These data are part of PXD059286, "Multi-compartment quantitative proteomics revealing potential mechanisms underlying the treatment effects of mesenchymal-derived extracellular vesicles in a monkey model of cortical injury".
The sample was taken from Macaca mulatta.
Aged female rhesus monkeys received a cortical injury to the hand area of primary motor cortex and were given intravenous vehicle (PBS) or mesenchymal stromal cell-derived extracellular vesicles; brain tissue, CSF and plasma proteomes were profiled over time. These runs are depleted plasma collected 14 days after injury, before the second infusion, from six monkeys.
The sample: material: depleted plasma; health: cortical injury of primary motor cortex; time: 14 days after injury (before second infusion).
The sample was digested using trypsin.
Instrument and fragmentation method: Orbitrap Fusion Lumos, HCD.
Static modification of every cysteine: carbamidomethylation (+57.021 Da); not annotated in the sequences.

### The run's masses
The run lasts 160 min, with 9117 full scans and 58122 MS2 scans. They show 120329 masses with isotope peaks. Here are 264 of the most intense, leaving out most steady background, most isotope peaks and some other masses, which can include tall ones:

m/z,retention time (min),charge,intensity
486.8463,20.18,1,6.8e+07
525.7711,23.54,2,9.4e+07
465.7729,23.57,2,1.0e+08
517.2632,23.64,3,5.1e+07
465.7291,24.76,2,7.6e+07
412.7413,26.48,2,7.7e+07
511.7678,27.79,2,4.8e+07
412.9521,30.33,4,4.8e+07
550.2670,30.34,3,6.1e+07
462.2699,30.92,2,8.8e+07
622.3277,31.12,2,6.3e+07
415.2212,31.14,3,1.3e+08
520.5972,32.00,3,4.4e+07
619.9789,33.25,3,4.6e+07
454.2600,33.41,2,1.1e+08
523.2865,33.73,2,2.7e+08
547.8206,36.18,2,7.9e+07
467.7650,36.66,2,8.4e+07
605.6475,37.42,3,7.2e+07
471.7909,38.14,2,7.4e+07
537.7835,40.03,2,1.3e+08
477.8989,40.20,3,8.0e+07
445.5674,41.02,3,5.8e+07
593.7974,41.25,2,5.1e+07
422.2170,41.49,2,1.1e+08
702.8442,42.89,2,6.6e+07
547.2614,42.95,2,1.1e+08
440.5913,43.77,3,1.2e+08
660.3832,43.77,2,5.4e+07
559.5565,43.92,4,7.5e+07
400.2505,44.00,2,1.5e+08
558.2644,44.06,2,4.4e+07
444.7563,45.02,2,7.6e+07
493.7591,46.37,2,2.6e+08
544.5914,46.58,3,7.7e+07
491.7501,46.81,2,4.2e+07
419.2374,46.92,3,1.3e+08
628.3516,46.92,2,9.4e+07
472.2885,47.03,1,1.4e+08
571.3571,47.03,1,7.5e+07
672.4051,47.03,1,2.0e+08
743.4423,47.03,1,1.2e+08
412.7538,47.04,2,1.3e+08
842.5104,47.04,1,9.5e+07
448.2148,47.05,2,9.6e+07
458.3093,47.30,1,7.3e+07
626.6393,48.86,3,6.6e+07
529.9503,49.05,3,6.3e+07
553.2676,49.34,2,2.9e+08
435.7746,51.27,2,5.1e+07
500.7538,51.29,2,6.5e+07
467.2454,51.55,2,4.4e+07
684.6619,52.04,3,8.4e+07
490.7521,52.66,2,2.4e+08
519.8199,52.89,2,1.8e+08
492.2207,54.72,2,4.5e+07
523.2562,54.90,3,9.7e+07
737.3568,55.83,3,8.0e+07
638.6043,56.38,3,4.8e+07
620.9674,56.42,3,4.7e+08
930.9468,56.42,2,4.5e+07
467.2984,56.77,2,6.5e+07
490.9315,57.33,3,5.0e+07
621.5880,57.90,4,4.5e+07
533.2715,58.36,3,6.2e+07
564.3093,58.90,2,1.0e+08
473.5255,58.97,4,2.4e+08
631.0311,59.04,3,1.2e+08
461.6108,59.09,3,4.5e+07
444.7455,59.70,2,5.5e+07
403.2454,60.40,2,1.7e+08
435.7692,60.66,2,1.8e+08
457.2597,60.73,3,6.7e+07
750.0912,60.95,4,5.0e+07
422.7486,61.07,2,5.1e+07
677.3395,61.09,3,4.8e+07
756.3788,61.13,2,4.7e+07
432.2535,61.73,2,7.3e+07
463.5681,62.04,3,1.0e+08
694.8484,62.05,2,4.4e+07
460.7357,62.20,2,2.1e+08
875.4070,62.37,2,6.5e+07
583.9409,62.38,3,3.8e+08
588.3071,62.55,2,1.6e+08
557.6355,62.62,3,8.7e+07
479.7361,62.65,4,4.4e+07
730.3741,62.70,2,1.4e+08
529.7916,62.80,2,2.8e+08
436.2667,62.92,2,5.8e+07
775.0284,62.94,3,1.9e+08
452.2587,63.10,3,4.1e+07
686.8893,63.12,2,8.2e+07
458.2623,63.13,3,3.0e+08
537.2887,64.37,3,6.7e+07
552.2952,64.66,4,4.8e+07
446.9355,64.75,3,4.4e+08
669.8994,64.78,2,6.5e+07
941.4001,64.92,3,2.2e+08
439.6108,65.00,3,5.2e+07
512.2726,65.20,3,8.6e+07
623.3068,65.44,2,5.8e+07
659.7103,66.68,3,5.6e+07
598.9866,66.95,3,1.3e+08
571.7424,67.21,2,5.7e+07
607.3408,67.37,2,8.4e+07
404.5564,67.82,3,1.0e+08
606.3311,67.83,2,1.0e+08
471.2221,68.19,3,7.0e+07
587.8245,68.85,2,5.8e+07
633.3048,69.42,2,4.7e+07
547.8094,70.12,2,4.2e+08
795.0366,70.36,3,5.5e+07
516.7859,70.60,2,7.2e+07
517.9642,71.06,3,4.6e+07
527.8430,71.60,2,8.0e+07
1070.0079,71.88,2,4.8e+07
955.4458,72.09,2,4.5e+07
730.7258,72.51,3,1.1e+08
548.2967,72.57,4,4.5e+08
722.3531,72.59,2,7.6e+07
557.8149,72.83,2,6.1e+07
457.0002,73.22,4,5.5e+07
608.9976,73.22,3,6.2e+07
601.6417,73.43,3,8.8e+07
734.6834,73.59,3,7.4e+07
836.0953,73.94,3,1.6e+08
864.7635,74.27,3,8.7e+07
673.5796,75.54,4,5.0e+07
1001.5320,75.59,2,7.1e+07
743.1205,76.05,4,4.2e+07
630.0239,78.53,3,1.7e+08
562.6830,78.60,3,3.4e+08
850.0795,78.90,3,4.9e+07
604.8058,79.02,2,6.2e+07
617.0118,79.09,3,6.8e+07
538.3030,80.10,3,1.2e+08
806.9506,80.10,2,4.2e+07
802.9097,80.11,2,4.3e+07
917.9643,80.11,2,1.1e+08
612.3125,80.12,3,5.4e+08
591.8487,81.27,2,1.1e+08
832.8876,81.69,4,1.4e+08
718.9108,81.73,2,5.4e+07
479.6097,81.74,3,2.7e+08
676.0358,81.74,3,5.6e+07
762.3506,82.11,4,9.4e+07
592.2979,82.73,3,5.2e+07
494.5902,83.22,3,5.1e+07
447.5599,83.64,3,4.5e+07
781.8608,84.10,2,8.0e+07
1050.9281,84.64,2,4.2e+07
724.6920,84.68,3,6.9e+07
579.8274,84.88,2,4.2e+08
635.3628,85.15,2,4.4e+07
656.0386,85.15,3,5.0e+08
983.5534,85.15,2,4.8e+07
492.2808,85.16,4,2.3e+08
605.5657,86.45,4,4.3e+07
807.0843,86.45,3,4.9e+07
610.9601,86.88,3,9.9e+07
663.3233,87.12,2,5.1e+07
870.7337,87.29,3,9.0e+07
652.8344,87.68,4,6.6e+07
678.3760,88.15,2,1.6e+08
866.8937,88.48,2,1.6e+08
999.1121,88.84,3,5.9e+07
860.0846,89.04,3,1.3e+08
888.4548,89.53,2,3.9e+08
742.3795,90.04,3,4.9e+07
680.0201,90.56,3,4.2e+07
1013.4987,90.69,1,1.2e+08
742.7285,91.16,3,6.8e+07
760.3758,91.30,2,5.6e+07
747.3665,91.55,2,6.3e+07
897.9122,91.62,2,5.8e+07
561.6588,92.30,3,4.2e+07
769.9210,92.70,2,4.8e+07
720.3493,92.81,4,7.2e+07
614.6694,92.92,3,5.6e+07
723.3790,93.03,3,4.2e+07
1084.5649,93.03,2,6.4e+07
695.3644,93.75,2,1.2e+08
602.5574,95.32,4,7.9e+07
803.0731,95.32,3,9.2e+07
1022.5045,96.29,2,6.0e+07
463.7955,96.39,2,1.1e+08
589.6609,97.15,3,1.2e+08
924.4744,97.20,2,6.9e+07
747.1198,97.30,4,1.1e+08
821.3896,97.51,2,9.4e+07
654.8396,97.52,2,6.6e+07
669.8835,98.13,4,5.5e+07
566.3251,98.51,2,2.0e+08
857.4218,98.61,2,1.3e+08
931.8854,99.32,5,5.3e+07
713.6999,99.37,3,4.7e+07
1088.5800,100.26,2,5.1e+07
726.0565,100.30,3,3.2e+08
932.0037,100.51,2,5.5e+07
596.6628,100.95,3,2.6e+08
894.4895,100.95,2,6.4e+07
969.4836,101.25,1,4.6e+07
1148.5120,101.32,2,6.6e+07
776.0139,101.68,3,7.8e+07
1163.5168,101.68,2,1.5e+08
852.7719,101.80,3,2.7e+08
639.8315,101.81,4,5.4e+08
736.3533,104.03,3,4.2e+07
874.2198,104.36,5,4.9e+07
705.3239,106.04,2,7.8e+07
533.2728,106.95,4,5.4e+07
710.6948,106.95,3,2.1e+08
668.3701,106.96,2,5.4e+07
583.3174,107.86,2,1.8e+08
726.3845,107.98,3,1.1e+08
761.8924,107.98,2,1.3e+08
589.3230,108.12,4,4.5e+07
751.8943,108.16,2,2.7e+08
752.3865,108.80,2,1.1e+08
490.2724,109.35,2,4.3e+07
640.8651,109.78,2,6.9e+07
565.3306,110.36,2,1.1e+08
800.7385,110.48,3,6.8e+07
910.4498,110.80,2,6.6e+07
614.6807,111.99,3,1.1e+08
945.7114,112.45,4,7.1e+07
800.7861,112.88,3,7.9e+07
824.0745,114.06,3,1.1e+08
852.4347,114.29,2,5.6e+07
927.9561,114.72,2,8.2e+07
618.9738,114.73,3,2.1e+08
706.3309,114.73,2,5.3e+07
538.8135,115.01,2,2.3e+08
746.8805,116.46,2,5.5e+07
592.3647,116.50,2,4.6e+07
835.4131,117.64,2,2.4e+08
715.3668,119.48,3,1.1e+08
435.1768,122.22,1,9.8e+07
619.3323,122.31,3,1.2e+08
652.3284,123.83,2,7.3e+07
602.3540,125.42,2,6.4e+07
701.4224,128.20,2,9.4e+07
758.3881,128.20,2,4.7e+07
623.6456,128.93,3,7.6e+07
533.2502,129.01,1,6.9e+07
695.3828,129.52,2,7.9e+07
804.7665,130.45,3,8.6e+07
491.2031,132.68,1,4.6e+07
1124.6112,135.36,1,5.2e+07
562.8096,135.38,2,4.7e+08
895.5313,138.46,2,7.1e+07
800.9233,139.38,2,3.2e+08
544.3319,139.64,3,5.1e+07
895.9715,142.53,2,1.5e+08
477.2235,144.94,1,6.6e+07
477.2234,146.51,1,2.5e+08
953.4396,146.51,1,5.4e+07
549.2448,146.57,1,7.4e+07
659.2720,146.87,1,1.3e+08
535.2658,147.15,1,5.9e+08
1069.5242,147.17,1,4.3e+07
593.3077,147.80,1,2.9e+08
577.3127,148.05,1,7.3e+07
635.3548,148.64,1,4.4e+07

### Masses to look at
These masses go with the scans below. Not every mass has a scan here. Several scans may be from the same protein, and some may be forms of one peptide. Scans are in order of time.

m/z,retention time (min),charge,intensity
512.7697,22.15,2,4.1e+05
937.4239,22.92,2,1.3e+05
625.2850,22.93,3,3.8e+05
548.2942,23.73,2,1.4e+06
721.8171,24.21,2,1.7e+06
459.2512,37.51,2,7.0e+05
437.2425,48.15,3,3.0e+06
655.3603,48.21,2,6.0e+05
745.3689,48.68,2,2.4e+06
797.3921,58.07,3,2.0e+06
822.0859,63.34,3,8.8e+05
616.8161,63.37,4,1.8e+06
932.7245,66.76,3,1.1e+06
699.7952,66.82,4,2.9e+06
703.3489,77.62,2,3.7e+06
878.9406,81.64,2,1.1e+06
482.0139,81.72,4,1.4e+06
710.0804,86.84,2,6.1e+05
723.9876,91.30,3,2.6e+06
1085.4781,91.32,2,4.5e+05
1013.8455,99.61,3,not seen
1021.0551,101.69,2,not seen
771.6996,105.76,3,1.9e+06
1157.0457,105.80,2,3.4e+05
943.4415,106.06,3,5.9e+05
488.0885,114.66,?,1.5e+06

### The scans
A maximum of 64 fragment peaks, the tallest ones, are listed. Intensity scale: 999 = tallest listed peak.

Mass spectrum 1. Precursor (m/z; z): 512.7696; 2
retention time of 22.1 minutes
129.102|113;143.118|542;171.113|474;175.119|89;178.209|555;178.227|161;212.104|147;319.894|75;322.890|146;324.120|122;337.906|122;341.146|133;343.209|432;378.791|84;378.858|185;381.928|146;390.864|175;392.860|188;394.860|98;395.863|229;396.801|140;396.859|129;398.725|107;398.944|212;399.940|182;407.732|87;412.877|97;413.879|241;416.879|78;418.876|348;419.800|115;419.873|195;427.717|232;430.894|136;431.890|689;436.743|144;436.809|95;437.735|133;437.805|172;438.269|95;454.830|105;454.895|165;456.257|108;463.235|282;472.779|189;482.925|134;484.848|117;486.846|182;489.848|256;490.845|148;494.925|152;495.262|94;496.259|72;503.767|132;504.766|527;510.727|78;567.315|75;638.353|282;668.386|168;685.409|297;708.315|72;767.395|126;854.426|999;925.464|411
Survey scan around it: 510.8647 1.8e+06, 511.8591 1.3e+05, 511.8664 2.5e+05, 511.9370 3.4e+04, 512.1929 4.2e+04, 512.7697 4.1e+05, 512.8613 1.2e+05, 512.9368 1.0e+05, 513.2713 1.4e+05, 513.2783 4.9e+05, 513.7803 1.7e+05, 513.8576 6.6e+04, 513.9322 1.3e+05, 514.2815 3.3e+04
Assignment: VASEAEKYK (prob. 99%)
Protein: Ficolin 2 (LOC100427524, F7BQY4)
Ions assigned:
438.269  y_3
567.315  y_4
638.353  y_5
767.395  y_6
854.426  y_7
427.717  y_7++
925.464  y_8
463.235  y_8++
171.113  b_2
129.102  y_1-H2O
143.118  a_2
503.767  prec-H2O++

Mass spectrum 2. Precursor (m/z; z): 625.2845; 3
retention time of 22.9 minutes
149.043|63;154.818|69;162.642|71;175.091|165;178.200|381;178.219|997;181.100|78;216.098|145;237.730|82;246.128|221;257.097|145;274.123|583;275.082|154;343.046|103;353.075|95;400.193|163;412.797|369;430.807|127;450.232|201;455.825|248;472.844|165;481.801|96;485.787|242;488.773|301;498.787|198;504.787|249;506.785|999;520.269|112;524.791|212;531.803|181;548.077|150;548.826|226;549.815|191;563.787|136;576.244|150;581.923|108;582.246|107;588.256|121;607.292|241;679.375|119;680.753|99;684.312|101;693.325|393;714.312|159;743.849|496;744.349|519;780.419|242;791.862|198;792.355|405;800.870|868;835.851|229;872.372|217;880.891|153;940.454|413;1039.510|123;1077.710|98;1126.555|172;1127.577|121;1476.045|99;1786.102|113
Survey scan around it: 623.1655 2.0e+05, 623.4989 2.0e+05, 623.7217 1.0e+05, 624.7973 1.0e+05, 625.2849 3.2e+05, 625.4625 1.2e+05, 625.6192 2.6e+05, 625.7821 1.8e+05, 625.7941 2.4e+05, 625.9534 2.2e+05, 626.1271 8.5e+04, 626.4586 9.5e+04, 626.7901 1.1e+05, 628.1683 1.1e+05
Assignment: LCNTGDSSVCTTKTSSR (prob. 99%)
Protein: Plasma kallikrein (KLKB1, A0A1D5Q7U7)
Ions assigned:
450.232  y_4
679.375  y_6
780.419  y_7
940.454  y_8
1039.510  y_9
520.269  y_9++
1126.555  y_10
563.787  y_10++
607.292  y_11++
693.325  y_13++
743.849  y_14++
800.870  y_15++
880.891  y_16++
274.123  b_2
684.312  y_13-H2O++
791.862  y_15-H2O++
792.355  y_15-NH3++
872.372  y_16-NH3++
246.128  a_2
744.349  y_14++ iso1

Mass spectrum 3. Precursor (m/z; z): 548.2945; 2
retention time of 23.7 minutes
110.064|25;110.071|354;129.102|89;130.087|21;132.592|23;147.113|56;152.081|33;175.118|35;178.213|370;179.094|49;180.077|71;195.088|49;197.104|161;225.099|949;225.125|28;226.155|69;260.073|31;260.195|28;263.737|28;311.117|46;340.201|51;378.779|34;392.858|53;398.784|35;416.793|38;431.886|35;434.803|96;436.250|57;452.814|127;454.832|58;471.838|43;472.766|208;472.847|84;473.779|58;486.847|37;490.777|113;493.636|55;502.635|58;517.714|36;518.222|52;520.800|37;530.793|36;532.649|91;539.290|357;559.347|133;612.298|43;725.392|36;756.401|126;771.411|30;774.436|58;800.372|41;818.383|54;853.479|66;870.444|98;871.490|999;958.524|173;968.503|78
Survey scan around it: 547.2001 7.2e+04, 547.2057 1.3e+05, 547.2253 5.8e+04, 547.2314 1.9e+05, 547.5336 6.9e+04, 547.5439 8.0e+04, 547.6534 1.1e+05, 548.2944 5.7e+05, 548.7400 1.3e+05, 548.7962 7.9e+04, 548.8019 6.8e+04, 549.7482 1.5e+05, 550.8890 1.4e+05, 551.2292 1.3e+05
Assignment: HSPGGTPTTIK (prob. 99%)
Protein: Plasma kallikrein (KLKB1, A0A1D5Q7U7)
Ions assigned:
147.113  y_1
260.195  y_2
559.347  y_5
774.436  y_8
871.490  y_9
436.250  y_9++
958.524  y_10
225.099  b_2
129.102  y_1-H2O
130.087  y_1-NH3
853.479  y_9-H2O
818.383  b_9-H2O
197.104  a_2
539.290  prec-H2O++
110.071  imm. H

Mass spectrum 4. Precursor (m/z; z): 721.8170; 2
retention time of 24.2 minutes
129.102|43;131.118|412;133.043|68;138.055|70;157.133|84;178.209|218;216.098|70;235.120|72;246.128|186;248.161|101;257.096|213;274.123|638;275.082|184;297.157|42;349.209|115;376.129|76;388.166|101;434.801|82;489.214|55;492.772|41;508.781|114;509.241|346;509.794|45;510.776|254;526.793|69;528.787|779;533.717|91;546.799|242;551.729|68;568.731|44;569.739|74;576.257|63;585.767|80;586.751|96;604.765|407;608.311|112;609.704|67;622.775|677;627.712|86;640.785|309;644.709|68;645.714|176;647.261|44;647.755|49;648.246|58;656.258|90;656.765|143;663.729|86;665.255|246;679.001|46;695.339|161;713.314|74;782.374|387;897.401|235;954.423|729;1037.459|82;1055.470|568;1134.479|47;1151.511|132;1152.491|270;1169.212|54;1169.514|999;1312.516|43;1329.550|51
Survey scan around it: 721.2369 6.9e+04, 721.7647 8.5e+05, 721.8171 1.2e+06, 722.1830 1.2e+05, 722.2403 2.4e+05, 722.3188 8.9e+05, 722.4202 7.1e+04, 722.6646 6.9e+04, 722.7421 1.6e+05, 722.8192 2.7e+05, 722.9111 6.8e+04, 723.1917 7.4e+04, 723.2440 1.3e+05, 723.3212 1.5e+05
Relative to scan 2, this peptide measures about 431.21 Da lighter. Recurring here: scan 2's b_2. Shifted by that mass: scan 2's y_6 to 248.161 (y_2 here), y_7 to 349.209 (y_3 here), y_8 to 509.241 (y_4 here), y_9 to 608.311 (y_5 here), y_10 to 695.339 (y_6 here).
Assignment: LCNTGDSSVCTTK (prob. 99%)
Protein: Plasma kallikrein (KLKB1, A0A1D5Q7U7)
Ions assigned:
248.161  y_2
349.209  y_3
509.241  y_4
608.311  y_5
695.339  y_6
782.374  y_7
897.401  y_8
954.423  y_9
1055.470  y_10
1169.514  y_11
1329.550  y_12
274.123  b_2
388.166  b_3
489.214  b_4
129.102  y_1-H2O
1037.459  y_10-H2O
1151.511  y_11-H2O
1152.491  y_11-NH3
576.257  y_11-H2O++
1312.516  y_12-NH3
656.765  y_12-NH3++
246.128  a_2
216.098  int(NT)
275.082  int(CN)
376.129  int(CNT)
133.043  imm. C(cam)

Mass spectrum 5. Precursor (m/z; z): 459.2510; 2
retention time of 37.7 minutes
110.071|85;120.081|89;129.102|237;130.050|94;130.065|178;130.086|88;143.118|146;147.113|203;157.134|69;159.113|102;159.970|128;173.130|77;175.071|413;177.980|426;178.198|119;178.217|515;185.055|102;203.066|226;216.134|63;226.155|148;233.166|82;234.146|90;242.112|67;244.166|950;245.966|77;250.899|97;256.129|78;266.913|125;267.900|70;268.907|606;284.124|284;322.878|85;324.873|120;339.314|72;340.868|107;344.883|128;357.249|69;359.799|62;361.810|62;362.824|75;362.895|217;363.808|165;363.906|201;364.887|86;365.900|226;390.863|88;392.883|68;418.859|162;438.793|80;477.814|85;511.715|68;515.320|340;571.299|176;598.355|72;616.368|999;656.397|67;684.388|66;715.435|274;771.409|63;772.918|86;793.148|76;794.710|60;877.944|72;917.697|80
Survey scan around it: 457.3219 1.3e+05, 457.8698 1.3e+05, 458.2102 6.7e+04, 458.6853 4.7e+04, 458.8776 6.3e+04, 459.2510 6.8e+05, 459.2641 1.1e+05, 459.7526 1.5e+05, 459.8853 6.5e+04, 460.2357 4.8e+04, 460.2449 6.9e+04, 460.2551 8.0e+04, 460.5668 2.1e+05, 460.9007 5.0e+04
Assignment: DSVTGTLPK (prob. 99%)
Protein: Plasma kallikrein (KLKB1, A0A1D5Q7U7)
Ions assigned:
147.113  y_1
244.166  y_2
357.249  y_3
515.320  y_5
616.368  y_6
715.435  y_7
203.066  b_2
129.102  y_1-H2O
130.086  y_1-NH3
226.155  y_2-H2O
598.355  y_6-H2O
185.055  b_2-H2O
284.124  b_3-H2O
175.071  a_2

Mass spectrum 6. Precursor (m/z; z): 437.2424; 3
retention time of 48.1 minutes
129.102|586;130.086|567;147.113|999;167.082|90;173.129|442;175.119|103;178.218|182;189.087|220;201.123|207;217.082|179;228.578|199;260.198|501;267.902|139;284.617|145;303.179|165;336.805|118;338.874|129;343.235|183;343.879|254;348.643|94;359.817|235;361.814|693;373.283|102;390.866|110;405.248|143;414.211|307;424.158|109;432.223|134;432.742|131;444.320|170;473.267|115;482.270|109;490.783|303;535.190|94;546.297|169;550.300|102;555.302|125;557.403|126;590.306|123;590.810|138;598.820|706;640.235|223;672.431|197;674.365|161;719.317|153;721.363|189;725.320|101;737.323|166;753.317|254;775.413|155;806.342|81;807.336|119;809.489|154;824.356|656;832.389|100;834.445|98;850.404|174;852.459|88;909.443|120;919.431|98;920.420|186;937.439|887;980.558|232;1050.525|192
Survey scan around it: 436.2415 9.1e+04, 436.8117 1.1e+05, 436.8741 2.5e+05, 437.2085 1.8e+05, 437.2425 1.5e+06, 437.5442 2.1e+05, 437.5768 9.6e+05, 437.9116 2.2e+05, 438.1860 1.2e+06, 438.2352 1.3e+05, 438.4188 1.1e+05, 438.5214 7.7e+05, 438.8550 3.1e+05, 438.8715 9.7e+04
Assignment: ISEGNHDIALIK (prob. 99%)
Protein: Plasma kallikrein (KLKB1, A0A1D5Q7U7)
Ions assigned:
147.113  y_1
260.198  y_2
373.283  y_3
444.320  y_4
557.403  y_5
672.431  y_6
809.489  y_7
405.248  y_7++
980.558  y_9
490.783  y_9++
555.302  y_10++
598.820  y_11++
201.123  b_2
753.317  b_7
937.439  b_9
1050.525  b_10
129.102  y_1-H2O
130.086  y_1-NH3
482.270  y_9-NH3++
546.297  y_10-H2O++
590.306  y_11-NH3++
919.431  b_9-H2O
920.420  b_9-NH3
173.129  a_2
725.320  a_7
909.443  a_9
189.087  int(SE-CO)
217.082  int(SE)
424.158  int(GNHD)
590.810  y_11-NH3++ iso1

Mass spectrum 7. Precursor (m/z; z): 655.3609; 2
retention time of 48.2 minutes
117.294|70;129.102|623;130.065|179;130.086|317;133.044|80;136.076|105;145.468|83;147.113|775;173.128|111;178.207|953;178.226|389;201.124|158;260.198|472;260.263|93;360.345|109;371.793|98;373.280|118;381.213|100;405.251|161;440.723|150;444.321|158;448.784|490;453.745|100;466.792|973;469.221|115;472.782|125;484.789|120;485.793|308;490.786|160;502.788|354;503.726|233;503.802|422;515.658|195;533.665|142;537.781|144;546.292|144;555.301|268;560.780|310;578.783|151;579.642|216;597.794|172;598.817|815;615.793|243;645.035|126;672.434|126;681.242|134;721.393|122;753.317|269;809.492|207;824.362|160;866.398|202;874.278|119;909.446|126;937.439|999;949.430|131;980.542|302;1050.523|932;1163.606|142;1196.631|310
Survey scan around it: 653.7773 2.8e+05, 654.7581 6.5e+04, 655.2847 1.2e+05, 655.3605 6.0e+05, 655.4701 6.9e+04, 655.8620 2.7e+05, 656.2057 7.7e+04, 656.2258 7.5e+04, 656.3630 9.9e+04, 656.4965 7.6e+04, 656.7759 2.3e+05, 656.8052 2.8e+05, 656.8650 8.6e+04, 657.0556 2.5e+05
Same neutral mass as scan 6, at another charge and at about the same time. Shared peaks include that scan's y_4, y_6, y_7, y_7++, y_9, y_9++, y_10++ and y_11++.
Assignment: ISEGNHDIALIK (prob. 99%)
Protein: Plasma kallikrein (KLKB1, A0A1D5Q7U7)
Ions assigned:
147.113  y_1
260.198  y_2
373.280  y_3
444.321  y_4
672.434  y_6
809.492  y_7
405.251  y_7++
980.542  y_9
490.786  y_9++
555.301  y_10++
1196.631  y_11
598.817  y_11++
201.124  b_2
753.317  b_7
866.398  b_8
937.439  b_9
469.221  b_9++
1050.523  b_10
1163.606  b_11
129.102  y_1-H2O
130.086  y_1-NH3
546.292  y_10-H2O++
173.128  a_2
909.446  a_9

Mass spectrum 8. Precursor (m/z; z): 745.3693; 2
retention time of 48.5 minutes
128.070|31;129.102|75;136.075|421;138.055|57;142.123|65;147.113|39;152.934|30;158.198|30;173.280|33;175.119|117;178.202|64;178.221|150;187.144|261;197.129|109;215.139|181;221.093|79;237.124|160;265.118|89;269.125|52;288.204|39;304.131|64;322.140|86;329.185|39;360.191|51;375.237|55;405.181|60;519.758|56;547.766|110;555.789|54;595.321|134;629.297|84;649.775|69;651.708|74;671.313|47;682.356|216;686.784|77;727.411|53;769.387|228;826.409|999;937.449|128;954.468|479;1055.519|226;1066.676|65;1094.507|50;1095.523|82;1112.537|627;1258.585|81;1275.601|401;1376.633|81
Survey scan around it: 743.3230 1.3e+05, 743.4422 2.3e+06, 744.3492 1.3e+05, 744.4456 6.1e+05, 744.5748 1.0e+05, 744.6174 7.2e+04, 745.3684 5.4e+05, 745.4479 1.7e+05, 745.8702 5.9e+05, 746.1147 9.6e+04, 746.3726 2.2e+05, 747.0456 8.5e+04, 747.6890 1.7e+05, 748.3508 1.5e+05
Assignment: ITYGTQGSSGYSLR (prob. 99%)
Protein: Plasma kallikrein (KLKB1, A0A1D5Q7U7)
Ions assigned:
175.119  y_1
288.204  y_2
375.237  y_3
595.321  y_5
682.356  y_6
769.387  y_7
826.409  y_8
954.468  y_9
1055.519  y_10
1112.537  y_11
1275.601  y_12
1376.633  y_13
215.139  b_2
937.449  y_9-NH3
1095.523  y_11-NH3
547.766  y_11-H2O++
1258.585  y_12-NH3
629.297  y_12-H2O++
197.129  b_2-H2O
360.191  b_3-H2O
187.144  a_2
221.093  int(YG)
237.124  int(TY-CO)
265.118  int(TY)
304.131  int(TYG-H2O)
322.140  int(TYG)
136.075  imm. Y

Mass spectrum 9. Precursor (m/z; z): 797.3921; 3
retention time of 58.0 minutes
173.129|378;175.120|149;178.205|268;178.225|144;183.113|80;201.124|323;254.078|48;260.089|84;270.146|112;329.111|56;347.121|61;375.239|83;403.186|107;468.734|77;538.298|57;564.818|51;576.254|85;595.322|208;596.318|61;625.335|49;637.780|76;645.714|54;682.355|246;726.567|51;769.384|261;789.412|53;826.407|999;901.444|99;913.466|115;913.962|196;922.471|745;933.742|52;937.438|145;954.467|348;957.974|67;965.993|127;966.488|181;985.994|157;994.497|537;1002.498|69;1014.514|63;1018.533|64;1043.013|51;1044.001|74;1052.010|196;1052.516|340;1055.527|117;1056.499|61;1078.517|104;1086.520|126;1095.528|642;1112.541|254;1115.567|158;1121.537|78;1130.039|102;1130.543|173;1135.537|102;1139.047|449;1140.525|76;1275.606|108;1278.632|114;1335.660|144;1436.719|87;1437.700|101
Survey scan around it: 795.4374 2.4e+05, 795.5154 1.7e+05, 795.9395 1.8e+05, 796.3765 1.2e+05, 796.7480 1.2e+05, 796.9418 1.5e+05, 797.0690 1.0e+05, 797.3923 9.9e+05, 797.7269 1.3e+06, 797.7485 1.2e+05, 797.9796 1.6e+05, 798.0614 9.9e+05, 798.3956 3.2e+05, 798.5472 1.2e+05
Against scan 8, this peptide measures about 900.43 Da heavier. The peaks in common include scan 8's y_5, y_6, y_7, y_8, y_9, y_10, y_11 and y_12. Moved by the same mass: scan 8's b_2 to 1115.567 (b_11 here).
Assignment: LSSDGSPTRITYGTQGSSGYSLR (prob. 99%)
Protein: Plasma kallikrein (KLKB1, A0A1D5Q7U7)
Ions assigned:
175.120  y_1
375.239  y_3
538.298  y_4
595.322  y_5
682.355  y_6
769.384  y_7
826.407  y_8
954.467  y_9
1055.527  y_10
1112.541  y_11
1275.606  y_12
922.471  y_17++
965.993  y_18++
994.497  y_19++
1052.010  y_20++
1095.528  y_21++
1139.047  y_22++
201.124  b_2
403.186  b_4
901.444  b_9
1014.514  b_10
1115.567  b_11
1278.632  b_12
1335.660  b_13
1436.719  b_14
937.438  y_9-NH3
468.734  y_9-H2O++
913.466  y_17-H2O++
913.962  y_17-NH3++
985.994  y_19-NH3++
1043.013  y_20-H2O++
1086.520  y_21-H2O++
1130.039  y_22-H2O++
1130.543  y_22-NH3++
183.113  b_2-H2O
270.146  b_3-H2O
173.129  a_2
260.089  int(SDG)
347.121  int(SSDG)
966.488  y_18++ iso1
1052.516  y_20++ iso1

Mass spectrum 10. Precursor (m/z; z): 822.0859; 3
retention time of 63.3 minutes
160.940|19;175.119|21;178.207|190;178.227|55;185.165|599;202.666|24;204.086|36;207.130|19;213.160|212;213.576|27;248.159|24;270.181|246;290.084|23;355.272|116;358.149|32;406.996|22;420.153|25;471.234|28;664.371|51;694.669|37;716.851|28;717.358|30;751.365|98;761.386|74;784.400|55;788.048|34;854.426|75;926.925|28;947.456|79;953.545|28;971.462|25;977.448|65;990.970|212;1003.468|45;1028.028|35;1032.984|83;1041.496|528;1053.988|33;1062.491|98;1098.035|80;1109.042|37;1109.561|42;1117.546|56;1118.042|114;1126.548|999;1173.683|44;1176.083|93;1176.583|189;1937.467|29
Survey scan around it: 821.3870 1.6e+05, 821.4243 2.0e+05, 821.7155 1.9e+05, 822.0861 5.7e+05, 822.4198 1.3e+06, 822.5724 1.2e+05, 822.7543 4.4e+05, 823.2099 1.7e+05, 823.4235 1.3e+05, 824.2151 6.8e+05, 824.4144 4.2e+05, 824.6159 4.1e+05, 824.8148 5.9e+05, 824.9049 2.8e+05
Assignment: LVGITSWGEGCARREQPGVYTK (prob. 90%)
Protein: Plasma kallikrein (KLKB1, A0A1D5Q7U7)
Ions assigned:
248.159  y_2
664.371  y_6
761.386  y_13++
947.456  y_16++
990.970  y_17++
1041.496  y_18++
1098.035  y_19++
1126.548  y_20++
751.365  y_20+++
1176.083  y_21++
213.160  b_2
270.181  b_3
1109.042  b_20++
1032.984  y_18-NH3++
1117.546  y_20-H2O++
1118.042  y_20-NH3++
185.165  a_2
1176.583  y_21++ iso1

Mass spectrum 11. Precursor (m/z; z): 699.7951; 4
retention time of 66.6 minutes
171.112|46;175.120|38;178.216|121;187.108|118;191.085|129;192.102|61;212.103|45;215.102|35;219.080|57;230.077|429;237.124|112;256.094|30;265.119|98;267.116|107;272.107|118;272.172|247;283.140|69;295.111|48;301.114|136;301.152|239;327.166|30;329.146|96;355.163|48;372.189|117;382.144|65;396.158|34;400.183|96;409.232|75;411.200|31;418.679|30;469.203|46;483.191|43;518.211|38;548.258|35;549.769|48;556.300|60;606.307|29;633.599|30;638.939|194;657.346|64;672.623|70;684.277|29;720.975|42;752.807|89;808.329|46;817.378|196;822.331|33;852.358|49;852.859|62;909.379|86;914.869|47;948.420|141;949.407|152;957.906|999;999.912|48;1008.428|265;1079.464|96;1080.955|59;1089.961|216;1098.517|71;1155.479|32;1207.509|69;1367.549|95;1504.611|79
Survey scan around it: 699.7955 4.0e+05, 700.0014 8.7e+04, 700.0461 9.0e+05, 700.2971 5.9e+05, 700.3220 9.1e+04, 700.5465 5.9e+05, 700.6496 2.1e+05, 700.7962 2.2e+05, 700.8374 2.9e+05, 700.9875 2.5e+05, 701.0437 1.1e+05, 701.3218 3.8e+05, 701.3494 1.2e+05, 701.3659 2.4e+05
Assignment: GGDVASMYTPNAQHCQMMCTFHPR (prob. 99%)
Protein: Plasma kallikrein (KLKB1, A0A1D5Q7U7)
Ions assigned:
175.120  y_1
272.172  y_2
409.232  y_3
556.300  y_4
657.346  y_5
817.378  y_6
948.420  y_7
1079.464  y_8
1207.509  y_9
1367.549  y_10
684.277  y_10++
1504.611  y_11
752.807  y_11++
852.358  y_13++
909.379  y_14++
957.906  y_15++
638.939  y_15+++
1008.428  y_16++
672.623  y_16+++
1089.961  y_17++
1155.479  y_18++
230.077  b_3
329.146  b_4
400.183  b_5
808.329  y_12-NH3++
999.912  y_16-NH3++
1080.955  y_17-H2O++
469.203  b_6-H2O
301.152  a_4
372.189  a_5
171.112  int(VA)
187.108  int(DV-CO)
191.085  int(SM-CO)
212.103  int(PN)
215.102  int(DV)
219.080  int(SM)
237.124  int(YT-CO)
265.119  int(YT)
267.116  int(MY-CO)
283.140  int(PNA)
295.111  int(MY)
382.144  int(SMY)
396.158  int(MYT)
411.200  int(PNAQ)
483.191  int(SMYT)
548.258  int(PNAQH)
852.859  y_13++ iso1

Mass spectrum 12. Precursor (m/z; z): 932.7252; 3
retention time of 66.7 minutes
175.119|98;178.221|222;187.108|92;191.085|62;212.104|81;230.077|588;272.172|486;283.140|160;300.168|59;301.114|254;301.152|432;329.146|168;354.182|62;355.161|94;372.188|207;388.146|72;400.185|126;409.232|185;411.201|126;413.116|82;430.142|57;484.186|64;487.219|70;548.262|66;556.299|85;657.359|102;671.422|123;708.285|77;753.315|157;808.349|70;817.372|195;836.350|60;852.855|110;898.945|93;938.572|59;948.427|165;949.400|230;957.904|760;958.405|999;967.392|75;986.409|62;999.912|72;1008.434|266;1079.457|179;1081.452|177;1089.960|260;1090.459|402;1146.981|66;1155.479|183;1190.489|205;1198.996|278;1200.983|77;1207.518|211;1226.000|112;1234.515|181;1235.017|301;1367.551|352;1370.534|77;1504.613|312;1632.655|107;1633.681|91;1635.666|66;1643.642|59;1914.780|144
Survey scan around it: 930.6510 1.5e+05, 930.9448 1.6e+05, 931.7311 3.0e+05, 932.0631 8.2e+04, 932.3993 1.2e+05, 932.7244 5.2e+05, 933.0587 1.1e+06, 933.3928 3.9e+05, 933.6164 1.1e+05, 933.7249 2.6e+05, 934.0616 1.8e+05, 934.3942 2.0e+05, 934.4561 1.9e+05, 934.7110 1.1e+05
The same neutral mass as scan 11, in a different charge state and at about the same time. Shared peaks include scan 11's y_8, y_9, y_10, y_11, y_15++, y_16++, y_17++ and y_18++.
Assignment: GGDVASMYTPNAQHCQMMCTFHPR (prob. 99%)
Protein: Plasma kallikrein (KLKB1, A0A1D5Q7U7)
Ions assigned:
175.119  y_1
272.172  y_2
409.232  y_3
556.299  y_4
817.372  y_6
948.427  y_7
1079.457  y_8
1207.518  y_9
1367.551  y_10
1504.613  y_11
1632.655  y_12
957.904  y_15++
1008.434  y_16++
1089.960  y_17++
1155.479  y_18++
1198.996  y_19++
1234.515  y_20++
230.077  b_3
329.146  b_4
400.185  b_5
487.219  b_6
1190.489  y_9-NH3
949.400  y_15-NH3++
999.912  y_16-NH3++
1081.452  y_17-NH3++
1226.000  y_20-NH3++
301.152  a_4
372.188  a_5
212.104  int(PN)
283.140  int(PNA)
411.201  int(PNAQ)
548.262  int(PNAQH)
708.285  int(PNAQHC)
958.405  y_15++ iso1
1090.459  y_17++ iso1
1235.017  y_20++ iso1

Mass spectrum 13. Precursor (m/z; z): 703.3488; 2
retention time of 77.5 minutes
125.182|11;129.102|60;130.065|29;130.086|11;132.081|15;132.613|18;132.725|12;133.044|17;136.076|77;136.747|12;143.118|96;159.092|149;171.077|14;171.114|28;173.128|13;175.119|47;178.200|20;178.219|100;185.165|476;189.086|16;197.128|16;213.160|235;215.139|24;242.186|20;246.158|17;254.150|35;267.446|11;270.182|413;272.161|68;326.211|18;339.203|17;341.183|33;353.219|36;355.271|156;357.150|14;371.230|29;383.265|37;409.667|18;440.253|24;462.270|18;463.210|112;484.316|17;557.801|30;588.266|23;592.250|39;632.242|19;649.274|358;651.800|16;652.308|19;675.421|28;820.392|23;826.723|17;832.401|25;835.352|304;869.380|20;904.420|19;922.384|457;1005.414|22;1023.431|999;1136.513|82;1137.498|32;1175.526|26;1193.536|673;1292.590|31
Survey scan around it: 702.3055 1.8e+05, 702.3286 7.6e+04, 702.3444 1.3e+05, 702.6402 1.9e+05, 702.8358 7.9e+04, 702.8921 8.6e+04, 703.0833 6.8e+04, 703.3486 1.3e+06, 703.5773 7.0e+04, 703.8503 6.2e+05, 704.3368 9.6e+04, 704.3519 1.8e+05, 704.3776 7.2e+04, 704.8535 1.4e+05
Assignment: LVGITSWGEGCAR (prob. 99%)
Protein: Plasma kallikrein (KLKB1, A0A1D5Q7U7)
Ions assigned:
175.119  y_1
246.158  y_2
463.210  y_4
592.250  y_5
649.274  y_6
835.352  y_7
922.384  y_8
1023.431  y_9
1136.513  y_10
1193.536  y_11
213.160  b_2
270.182  b_3
383.265  b_4
484.316  b_5
632.242  y_6-NH3
409.667  y_7-NH3++
1005.414  y_9-H2O
1175.526  y_11-H2O
588.266  y_11-H2O++
185.165  a_2
242.186  a_3
355.271  a_4
143.118  int(GI-CO)
171.077  int(TS-H2O)
171.114  int(GI)
189.086  int(TS)
197.128  int(IT-H2O)
215.139  int(IT)
254.150  int(GIT-H2O)
272.161  int(GIT)
371.230  int(VGIT)
133.044  imm. C(cam)
159.092  imm. W

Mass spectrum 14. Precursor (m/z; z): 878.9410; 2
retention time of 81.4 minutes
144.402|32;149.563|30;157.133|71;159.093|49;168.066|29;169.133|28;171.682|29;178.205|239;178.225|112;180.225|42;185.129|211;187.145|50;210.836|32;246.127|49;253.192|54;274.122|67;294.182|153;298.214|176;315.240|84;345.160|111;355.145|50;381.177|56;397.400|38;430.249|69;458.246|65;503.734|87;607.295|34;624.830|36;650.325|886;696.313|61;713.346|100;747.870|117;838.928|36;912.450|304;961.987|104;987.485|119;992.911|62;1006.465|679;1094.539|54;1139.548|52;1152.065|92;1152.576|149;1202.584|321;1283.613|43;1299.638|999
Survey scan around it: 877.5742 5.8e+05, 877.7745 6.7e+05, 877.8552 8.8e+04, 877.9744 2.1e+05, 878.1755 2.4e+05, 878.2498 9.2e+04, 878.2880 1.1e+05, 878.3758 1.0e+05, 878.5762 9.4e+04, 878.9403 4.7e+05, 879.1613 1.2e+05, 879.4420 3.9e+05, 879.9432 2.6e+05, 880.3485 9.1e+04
Assignment: LALCPPVPASCSEVTR (prob. 90%)
Protein: Insulin-like growth factor-binding protein 1 (IGFBP1, A0A1D5QTL3)
Ions assigned:
1006.465  y_9
503.734  y_9++
1202.584  y_11
1299.638  y_12
650.325  y_12++
185.129  b_2
298.214  b_3
458.246  b_4
157.133  a_2
430.249  a_4
246.127  int(LC-CO)
274.122  int(LC)
294.182  int(PPV)
345.160  int(ALC)
355.145  int(CPP)

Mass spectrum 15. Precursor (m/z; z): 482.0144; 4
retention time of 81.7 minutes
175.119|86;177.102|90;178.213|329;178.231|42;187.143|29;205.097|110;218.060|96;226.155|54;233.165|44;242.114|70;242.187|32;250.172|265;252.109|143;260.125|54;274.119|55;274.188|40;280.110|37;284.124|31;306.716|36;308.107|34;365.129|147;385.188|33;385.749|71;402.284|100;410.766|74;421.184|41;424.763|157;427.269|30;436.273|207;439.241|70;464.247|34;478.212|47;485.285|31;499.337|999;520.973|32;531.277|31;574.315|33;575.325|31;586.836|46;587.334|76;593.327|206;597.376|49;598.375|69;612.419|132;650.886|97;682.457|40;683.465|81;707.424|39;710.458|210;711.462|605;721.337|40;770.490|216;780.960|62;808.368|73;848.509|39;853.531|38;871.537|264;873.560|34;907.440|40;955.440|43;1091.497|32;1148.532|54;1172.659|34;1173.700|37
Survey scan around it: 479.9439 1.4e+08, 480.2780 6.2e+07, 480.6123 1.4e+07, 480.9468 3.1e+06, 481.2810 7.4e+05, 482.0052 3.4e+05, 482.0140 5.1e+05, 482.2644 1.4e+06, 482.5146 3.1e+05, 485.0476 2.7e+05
Assignment: FGCFLKDSVTGTLPKVR (prob. 99%)
Protein: Plasma kallikrein (KLKB1, A0A1D5Q7U7)
Ions assigned:
175.119  y_1
274.188  y_2
402.284  y_3
499.337  y_4
250.172  y_4++
612.419  y_5
306.716  y_5++
770.490  y_7
385.749  y_7++
871.537  y_8
436.273  y_8++
1172.659  y_11
586.836  y_11++
650.886  y_12++
707.424  y_13++
780.960  y_14++
520.973  y_14+++
574.315  y_15+++
593.327  y_16+++
205.097  b_2
365.129  b_3
955.440  b_8
853.531  y_8-H2O
427.269  y_8-H2O++
177.102  a_2
218.060  int(GC)
226.155  int(PK)
242.114  int(TGT-H2O)
242.187  int(LK)
260.125  int(TGT)
280.110  int(CF-CO)
308.107  int(CF)
478.212  int(GCFL)

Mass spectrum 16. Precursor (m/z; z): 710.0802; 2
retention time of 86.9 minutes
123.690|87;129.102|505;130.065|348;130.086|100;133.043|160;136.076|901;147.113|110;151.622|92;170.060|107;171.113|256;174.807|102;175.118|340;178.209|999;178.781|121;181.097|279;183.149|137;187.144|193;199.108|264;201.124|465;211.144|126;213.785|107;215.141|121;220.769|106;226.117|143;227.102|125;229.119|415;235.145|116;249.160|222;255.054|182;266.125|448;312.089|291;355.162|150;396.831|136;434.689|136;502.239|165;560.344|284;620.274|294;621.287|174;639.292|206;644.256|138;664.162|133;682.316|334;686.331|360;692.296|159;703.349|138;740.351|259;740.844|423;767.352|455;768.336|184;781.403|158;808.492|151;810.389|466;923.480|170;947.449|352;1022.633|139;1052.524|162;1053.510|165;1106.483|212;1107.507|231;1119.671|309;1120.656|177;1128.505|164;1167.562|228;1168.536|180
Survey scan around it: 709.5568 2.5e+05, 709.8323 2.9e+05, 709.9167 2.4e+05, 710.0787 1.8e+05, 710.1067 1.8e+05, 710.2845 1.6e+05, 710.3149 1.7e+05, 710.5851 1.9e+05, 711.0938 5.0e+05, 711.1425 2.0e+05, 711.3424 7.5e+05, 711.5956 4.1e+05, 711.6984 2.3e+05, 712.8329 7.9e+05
Assignment: no reliable match

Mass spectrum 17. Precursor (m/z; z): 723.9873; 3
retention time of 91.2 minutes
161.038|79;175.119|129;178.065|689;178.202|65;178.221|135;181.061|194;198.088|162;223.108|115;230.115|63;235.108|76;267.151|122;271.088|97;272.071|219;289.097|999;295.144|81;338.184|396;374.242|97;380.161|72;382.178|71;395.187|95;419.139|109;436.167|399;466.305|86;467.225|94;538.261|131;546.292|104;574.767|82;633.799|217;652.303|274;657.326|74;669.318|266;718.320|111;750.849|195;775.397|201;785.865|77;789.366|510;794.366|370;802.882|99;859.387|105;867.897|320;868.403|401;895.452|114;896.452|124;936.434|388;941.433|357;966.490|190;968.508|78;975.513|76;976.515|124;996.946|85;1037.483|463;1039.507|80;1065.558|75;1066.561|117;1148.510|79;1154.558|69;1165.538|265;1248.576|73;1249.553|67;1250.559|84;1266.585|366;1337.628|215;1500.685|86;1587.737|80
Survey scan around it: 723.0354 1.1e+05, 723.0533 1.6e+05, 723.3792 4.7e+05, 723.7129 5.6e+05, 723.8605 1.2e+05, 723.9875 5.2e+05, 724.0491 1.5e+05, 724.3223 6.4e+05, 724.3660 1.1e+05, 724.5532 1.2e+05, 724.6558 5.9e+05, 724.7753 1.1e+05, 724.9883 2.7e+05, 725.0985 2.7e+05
Assignment: CQFFSYATQTFHNAEYR (prob. 99%)
Protein: Plasma kallikrein (KLKB1, A0A1D5Q7U7)
Ions assigned:
175.119  y_1
338.184  y_2
467.225  y_3
538.261  y_4
652.303  y_5
789.366  y_6
395.187  y_6++
936.434  y_7
1037.483  y_8
1165.538  y_9
1266.585  y_10
633.799  y_10++
1337.628  y_11
669.318  y_11++
1500.685  y_12
750.849  y_12++
1587.737  y_13
794.366  y_13++
867.897  y_14++
941.433  y_15++
289.097  b_2
436.167  b_3
1148.510  y_9-NH3
1248.576  y_10-H2O
1249.553  y_10-NH3
859.387  y_14-NH3++
996.946  y_16-NH3++
271.088  b_2-H2O
272.071  b_2-NH3
419.139  b_3-NH3
230.115  int(TQ)
235.108  int(FS)
267.151  int(FF-CO)
295.144  int(FF)
382.178  int(FFS)
868.403  y_14++ iso1
1250.559  y_10-NH3 iso1

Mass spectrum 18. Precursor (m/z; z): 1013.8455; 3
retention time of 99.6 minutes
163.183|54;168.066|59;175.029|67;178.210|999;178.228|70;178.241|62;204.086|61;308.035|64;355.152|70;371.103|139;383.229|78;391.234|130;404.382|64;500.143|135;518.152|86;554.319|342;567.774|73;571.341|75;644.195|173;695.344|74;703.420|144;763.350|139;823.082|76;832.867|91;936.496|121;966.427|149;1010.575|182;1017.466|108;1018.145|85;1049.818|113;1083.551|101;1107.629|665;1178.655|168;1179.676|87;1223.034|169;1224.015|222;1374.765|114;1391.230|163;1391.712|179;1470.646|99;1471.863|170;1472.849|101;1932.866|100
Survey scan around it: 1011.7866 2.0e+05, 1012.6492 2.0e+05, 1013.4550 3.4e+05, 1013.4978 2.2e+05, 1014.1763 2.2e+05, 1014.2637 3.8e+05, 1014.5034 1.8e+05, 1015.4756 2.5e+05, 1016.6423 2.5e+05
Assignment: CPPCTPERLAACGPPPVAPPAAVAAVAGGAR as its M+1 isotope (prob. 60%)
Protein: Insulin-like growth factor-binding protein 2 (IGFBP2, A0A5F7ZNL9), if the peptide is right
Ions assigned:
1010.575  y_12
1107.629  y_13
554.319  y_13++
1178.655  y_14
1374.765  y_16
1471.863  y_17
1391.230  y_29++
1470.646  b_13
832.867  b_15++
391.234  int(PPPV)

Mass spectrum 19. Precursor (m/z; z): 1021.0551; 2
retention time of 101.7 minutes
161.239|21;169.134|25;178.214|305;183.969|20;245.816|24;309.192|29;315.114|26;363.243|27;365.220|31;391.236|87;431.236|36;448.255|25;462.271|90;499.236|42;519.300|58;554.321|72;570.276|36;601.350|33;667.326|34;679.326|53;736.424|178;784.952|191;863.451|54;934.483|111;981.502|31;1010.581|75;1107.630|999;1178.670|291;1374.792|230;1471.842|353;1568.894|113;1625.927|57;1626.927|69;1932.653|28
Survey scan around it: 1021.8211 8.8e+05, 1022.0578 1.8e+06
Assignment: LAACGPPPVAPPAAVAAVAGGAR (prob. 90%)
Protein: Insulin-like growth factor-binding protein 2 (IGFBP2, A0A5F7ZNL9)
Ions assigned:
431.236  y_5
601.350  y_7
1010.581  y_12
1107.630  y_13
554.321  y_13++
1178.670  y_14
1374.792  y_16
1471.842  y_17
736.424  y_17++
1568.894  y_18
784.952  y_18++
1625.927  y_19
570.276  b_6
667.326  b_7
863.451  b_9
934.483  b_10
315.114  int(CGP)
365.220  int(PPVA)
391.236  int(PPPV)
462.271  int(PPPVA)
1626.927  y_19 iso1

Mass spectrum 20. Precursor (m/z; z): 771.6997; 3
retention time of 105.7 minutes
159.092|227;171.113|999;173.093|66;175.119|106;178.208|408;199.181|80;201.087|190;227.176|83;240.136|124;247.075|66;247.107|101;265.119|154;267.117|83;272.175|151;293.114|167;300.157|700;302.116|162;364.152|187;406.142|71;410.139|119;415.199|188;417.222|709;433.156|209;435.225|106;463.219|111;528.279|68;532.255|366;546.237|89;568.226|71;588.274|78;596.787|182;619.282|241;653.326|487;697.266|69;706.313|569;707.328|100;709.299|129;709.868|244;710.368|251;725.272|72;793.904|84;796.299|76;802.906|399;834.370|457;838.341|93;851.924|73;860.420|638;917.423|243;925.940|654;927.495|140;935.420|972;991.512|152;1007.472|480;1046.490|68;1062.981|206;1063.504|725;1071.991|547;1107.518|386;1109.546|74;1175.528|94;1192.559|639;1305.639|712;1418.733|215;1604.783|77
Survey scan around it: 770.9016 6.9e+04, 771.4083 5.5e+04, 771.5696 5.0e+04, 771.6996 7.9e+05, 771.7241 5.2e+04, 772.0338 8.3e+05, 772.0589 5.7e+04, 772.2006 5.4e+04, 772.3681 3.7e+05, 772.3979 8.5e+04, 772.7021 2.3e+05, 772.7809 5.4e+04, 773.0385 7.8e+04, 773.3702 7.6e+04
Assignment: VAEYMDWILEKTQSSDGNAR (prob. 99%)
Protein: Plasma kallikrein (KLKB1, A0A1D5Q7U7)
Ions assigned:
175.119  y_1
417.222  y_4
532.255  y_5
619.282  y_6
706.313  y_7
834.370  y_8
935.420  y_9
1063.504  y_10
1192.559  y_11
596.787  y_11++
1305.639  y_12
653.326  y_12++
1418.733  y_13
709.868  y_13++
802.906  y_14++
860.420  y_15++
925.940  y_16++
1007.472  y_17++
1071.991  y_18++
1107.518  y_19++
171.113  b_2
300.157  b_3
463.219  b_4
1046.490  y_10-NH3
1175.528  y_11-NH3
588.274  y_11-NH3++
793.904  y_14-H2O++
1062.981  y_18-H2O++
435.225  a_4
173.093  int(AE-CO)
199.181  int(IL-CO)
201.087  int(AE)
227.176  int(IL)
247.075  int(MD)
265.119  int(EY-CO)
293.114  int(EY)
302.116  int(DW)
364.152  int(AEY)
410.139  int(YMD)
415.199  int(DWI)
433.156  int(MDW)
528.279  int(DWIL)
546.237  int(MDWI)
159.092  imm. W
710.368  y_13++ iso1

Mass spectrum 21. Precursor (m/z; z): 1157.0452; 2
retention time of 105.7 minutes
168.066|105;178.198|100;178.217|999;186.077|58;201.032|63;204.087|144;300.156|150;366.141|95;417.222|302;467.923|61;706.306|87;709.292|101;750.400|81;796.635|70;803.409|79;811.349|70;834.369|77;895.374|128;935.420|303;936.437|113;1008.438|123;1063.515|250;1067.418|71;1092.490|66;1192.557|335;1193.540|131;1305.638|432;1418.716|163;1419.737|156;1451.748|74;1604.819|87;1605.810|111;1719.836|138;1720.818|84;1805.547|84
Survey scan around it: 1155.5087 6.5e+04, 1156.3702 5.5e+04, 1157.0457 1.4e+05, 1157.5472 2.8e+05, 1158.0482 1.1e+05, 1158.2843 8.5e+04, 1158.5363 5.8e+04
Same neutral mass as scan 20, at another charge and at about the same time. Recurring here: that scan's y_4, y_7, y_8, y_9, y_10, y_11, y_12 and y_13.
Assignment: VAEYMDWILEKTQSSDGNAR (prob. 99%)
Protein: Plasma kallikrein (KLKB1, A0A1D5Q7U7)
Ions assigned:
417.222  y_4
706.306  y_7
834.369  y_8
935.420  y_9
1063.515  y_10
1192.557  y_11
1305.638  y_12
1418.716  y_13
1604.819  y_14
1719.836  y_15
300.156  b_3
709.292  b_6
895.374  b_7
1008.438  b_8
1605.810  y_14 iso1

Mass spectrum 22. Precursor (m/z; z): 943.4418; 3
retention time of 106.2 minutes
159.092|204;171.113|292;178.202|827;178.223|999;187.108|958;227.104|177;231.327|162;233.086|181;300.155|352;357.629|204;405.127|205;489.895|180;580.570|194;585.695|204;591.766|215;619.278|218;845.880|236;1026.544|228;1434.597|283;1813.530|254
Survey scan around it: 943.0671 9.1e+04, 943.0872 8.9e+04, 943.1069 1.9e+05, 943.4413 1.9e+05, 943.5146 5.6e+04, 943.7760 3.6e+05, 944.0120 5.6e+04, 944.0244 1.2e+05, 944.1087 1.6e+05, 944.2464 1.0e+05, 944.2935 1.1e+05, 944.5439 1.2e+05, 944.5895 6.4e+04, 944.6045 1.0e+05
Assignment: VAEYM(ox)DWILEKTQSSDGNARMQAPA as its M+1 isotope (prob. 25%); VAEYMDWILEKTQSSDGNARM(ox)QAPA as its M+1 isotope (prob. 20%); VAEYMDW(ox)ILEKTQSSDGNARMQAPA as its M+1 isotope (prob. 15%)
The doubt is over which residue is modified.
Protein: Plasma kallikrein (KLKB1, A0A1D5Q7U7), if the peptide is right
Ions assigned (first sequence):
187.108  y_2
845.880  y_16++
171.113  b_2
300.155  b_3
159.092  imm. W

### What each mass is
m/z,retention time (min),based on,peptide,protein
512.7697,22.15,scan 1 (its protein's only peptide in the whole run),VASEAEKYK,Ficolin 2 (F7BQY4) (rests on one peptide)
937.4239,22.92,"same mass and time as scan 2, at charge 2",LCNTGDSSVCTTKTSSR,KLKB1
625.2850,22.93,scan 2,LCNTGDSSVCTTKTSSR,KLKB1
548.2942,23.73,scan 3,HSPGGTPTTIK,KLKB1
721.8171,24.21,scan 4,LCNTGDSSVCTTK,KLKB1
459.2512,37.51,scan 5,DSVTGTLPK,KLKB1
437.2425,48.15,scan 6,ISEGNHDIALIK,KLKB1
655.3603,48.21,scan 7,ISEGNHDIALIK,KLKB1
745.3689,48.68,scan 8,ITYGTQGSSGYSLR,KLKB1
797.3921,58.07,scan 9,LSSDGSPTRITYGTQGSSGYSLR,KLKB1
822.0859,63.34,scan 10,LVGITSWGEGCARREQPGVYTK,KLKB1
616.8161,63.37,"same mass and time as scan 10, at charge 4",LVGITSWGEGCARREQPGVYTK,KLKB1
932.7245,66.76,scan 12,GGDVASMYTPNAQHCQMMCTFHPR,KLKB1
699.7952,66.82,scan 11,GGDVASMYTPNAQHCQMMCTFHPR,KLKB1
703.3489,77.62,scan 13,LVGITSWGEGCAR,KLKB1
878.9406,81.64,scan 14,LALCPPVPASCSEVTR,IGFBP1
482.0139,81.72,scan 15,FGCFLKDSVTGTLPKVR,KLKB1
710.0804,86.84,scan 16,not assigned,-
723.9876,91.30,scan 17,CQFFSYATQTFHNAEYR,KLKB1
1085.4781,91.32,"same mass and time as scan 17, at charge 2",CQFFSYATQTFHNAEYR,KLKB1
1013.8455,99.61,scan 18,CPPCTPERLAACGPPPVAPPAAVAAVAGGAR as its M+1 isotope (uncertain),"IGFBP2, if the peptide is right"
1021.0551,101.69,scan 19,LAACGPPPVAPPAAVAAVAGGAR,IGFBP2
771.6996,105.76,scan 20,VAEYMDWILEKTQSSDGNAR,KLKB1
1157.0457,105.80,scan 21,VAEYMDWILEKTQSSDGNAR,KLKB1
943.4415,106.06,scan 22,VAEYM(ox)DWILEKTQSSDGNARMQAPA as its M+1 isotope (only a guess),"KLKB1, if the peptide is right"
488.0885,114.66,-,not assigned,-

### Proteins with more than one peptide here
- Scans 2, 3, 4, 5, 6, 7, 8, 9, 10, 11, 12, 13, 15, 17, 20 and 21: 13 peptides of Plasma kallikrein (KLKB1, A0A1D5Q7U7). These scans cover residues 33-56, 75-91, 147-163, 170-180, 351-390, 477-488 and 592-633 of its 638 residues. Scan 22 may belong here too.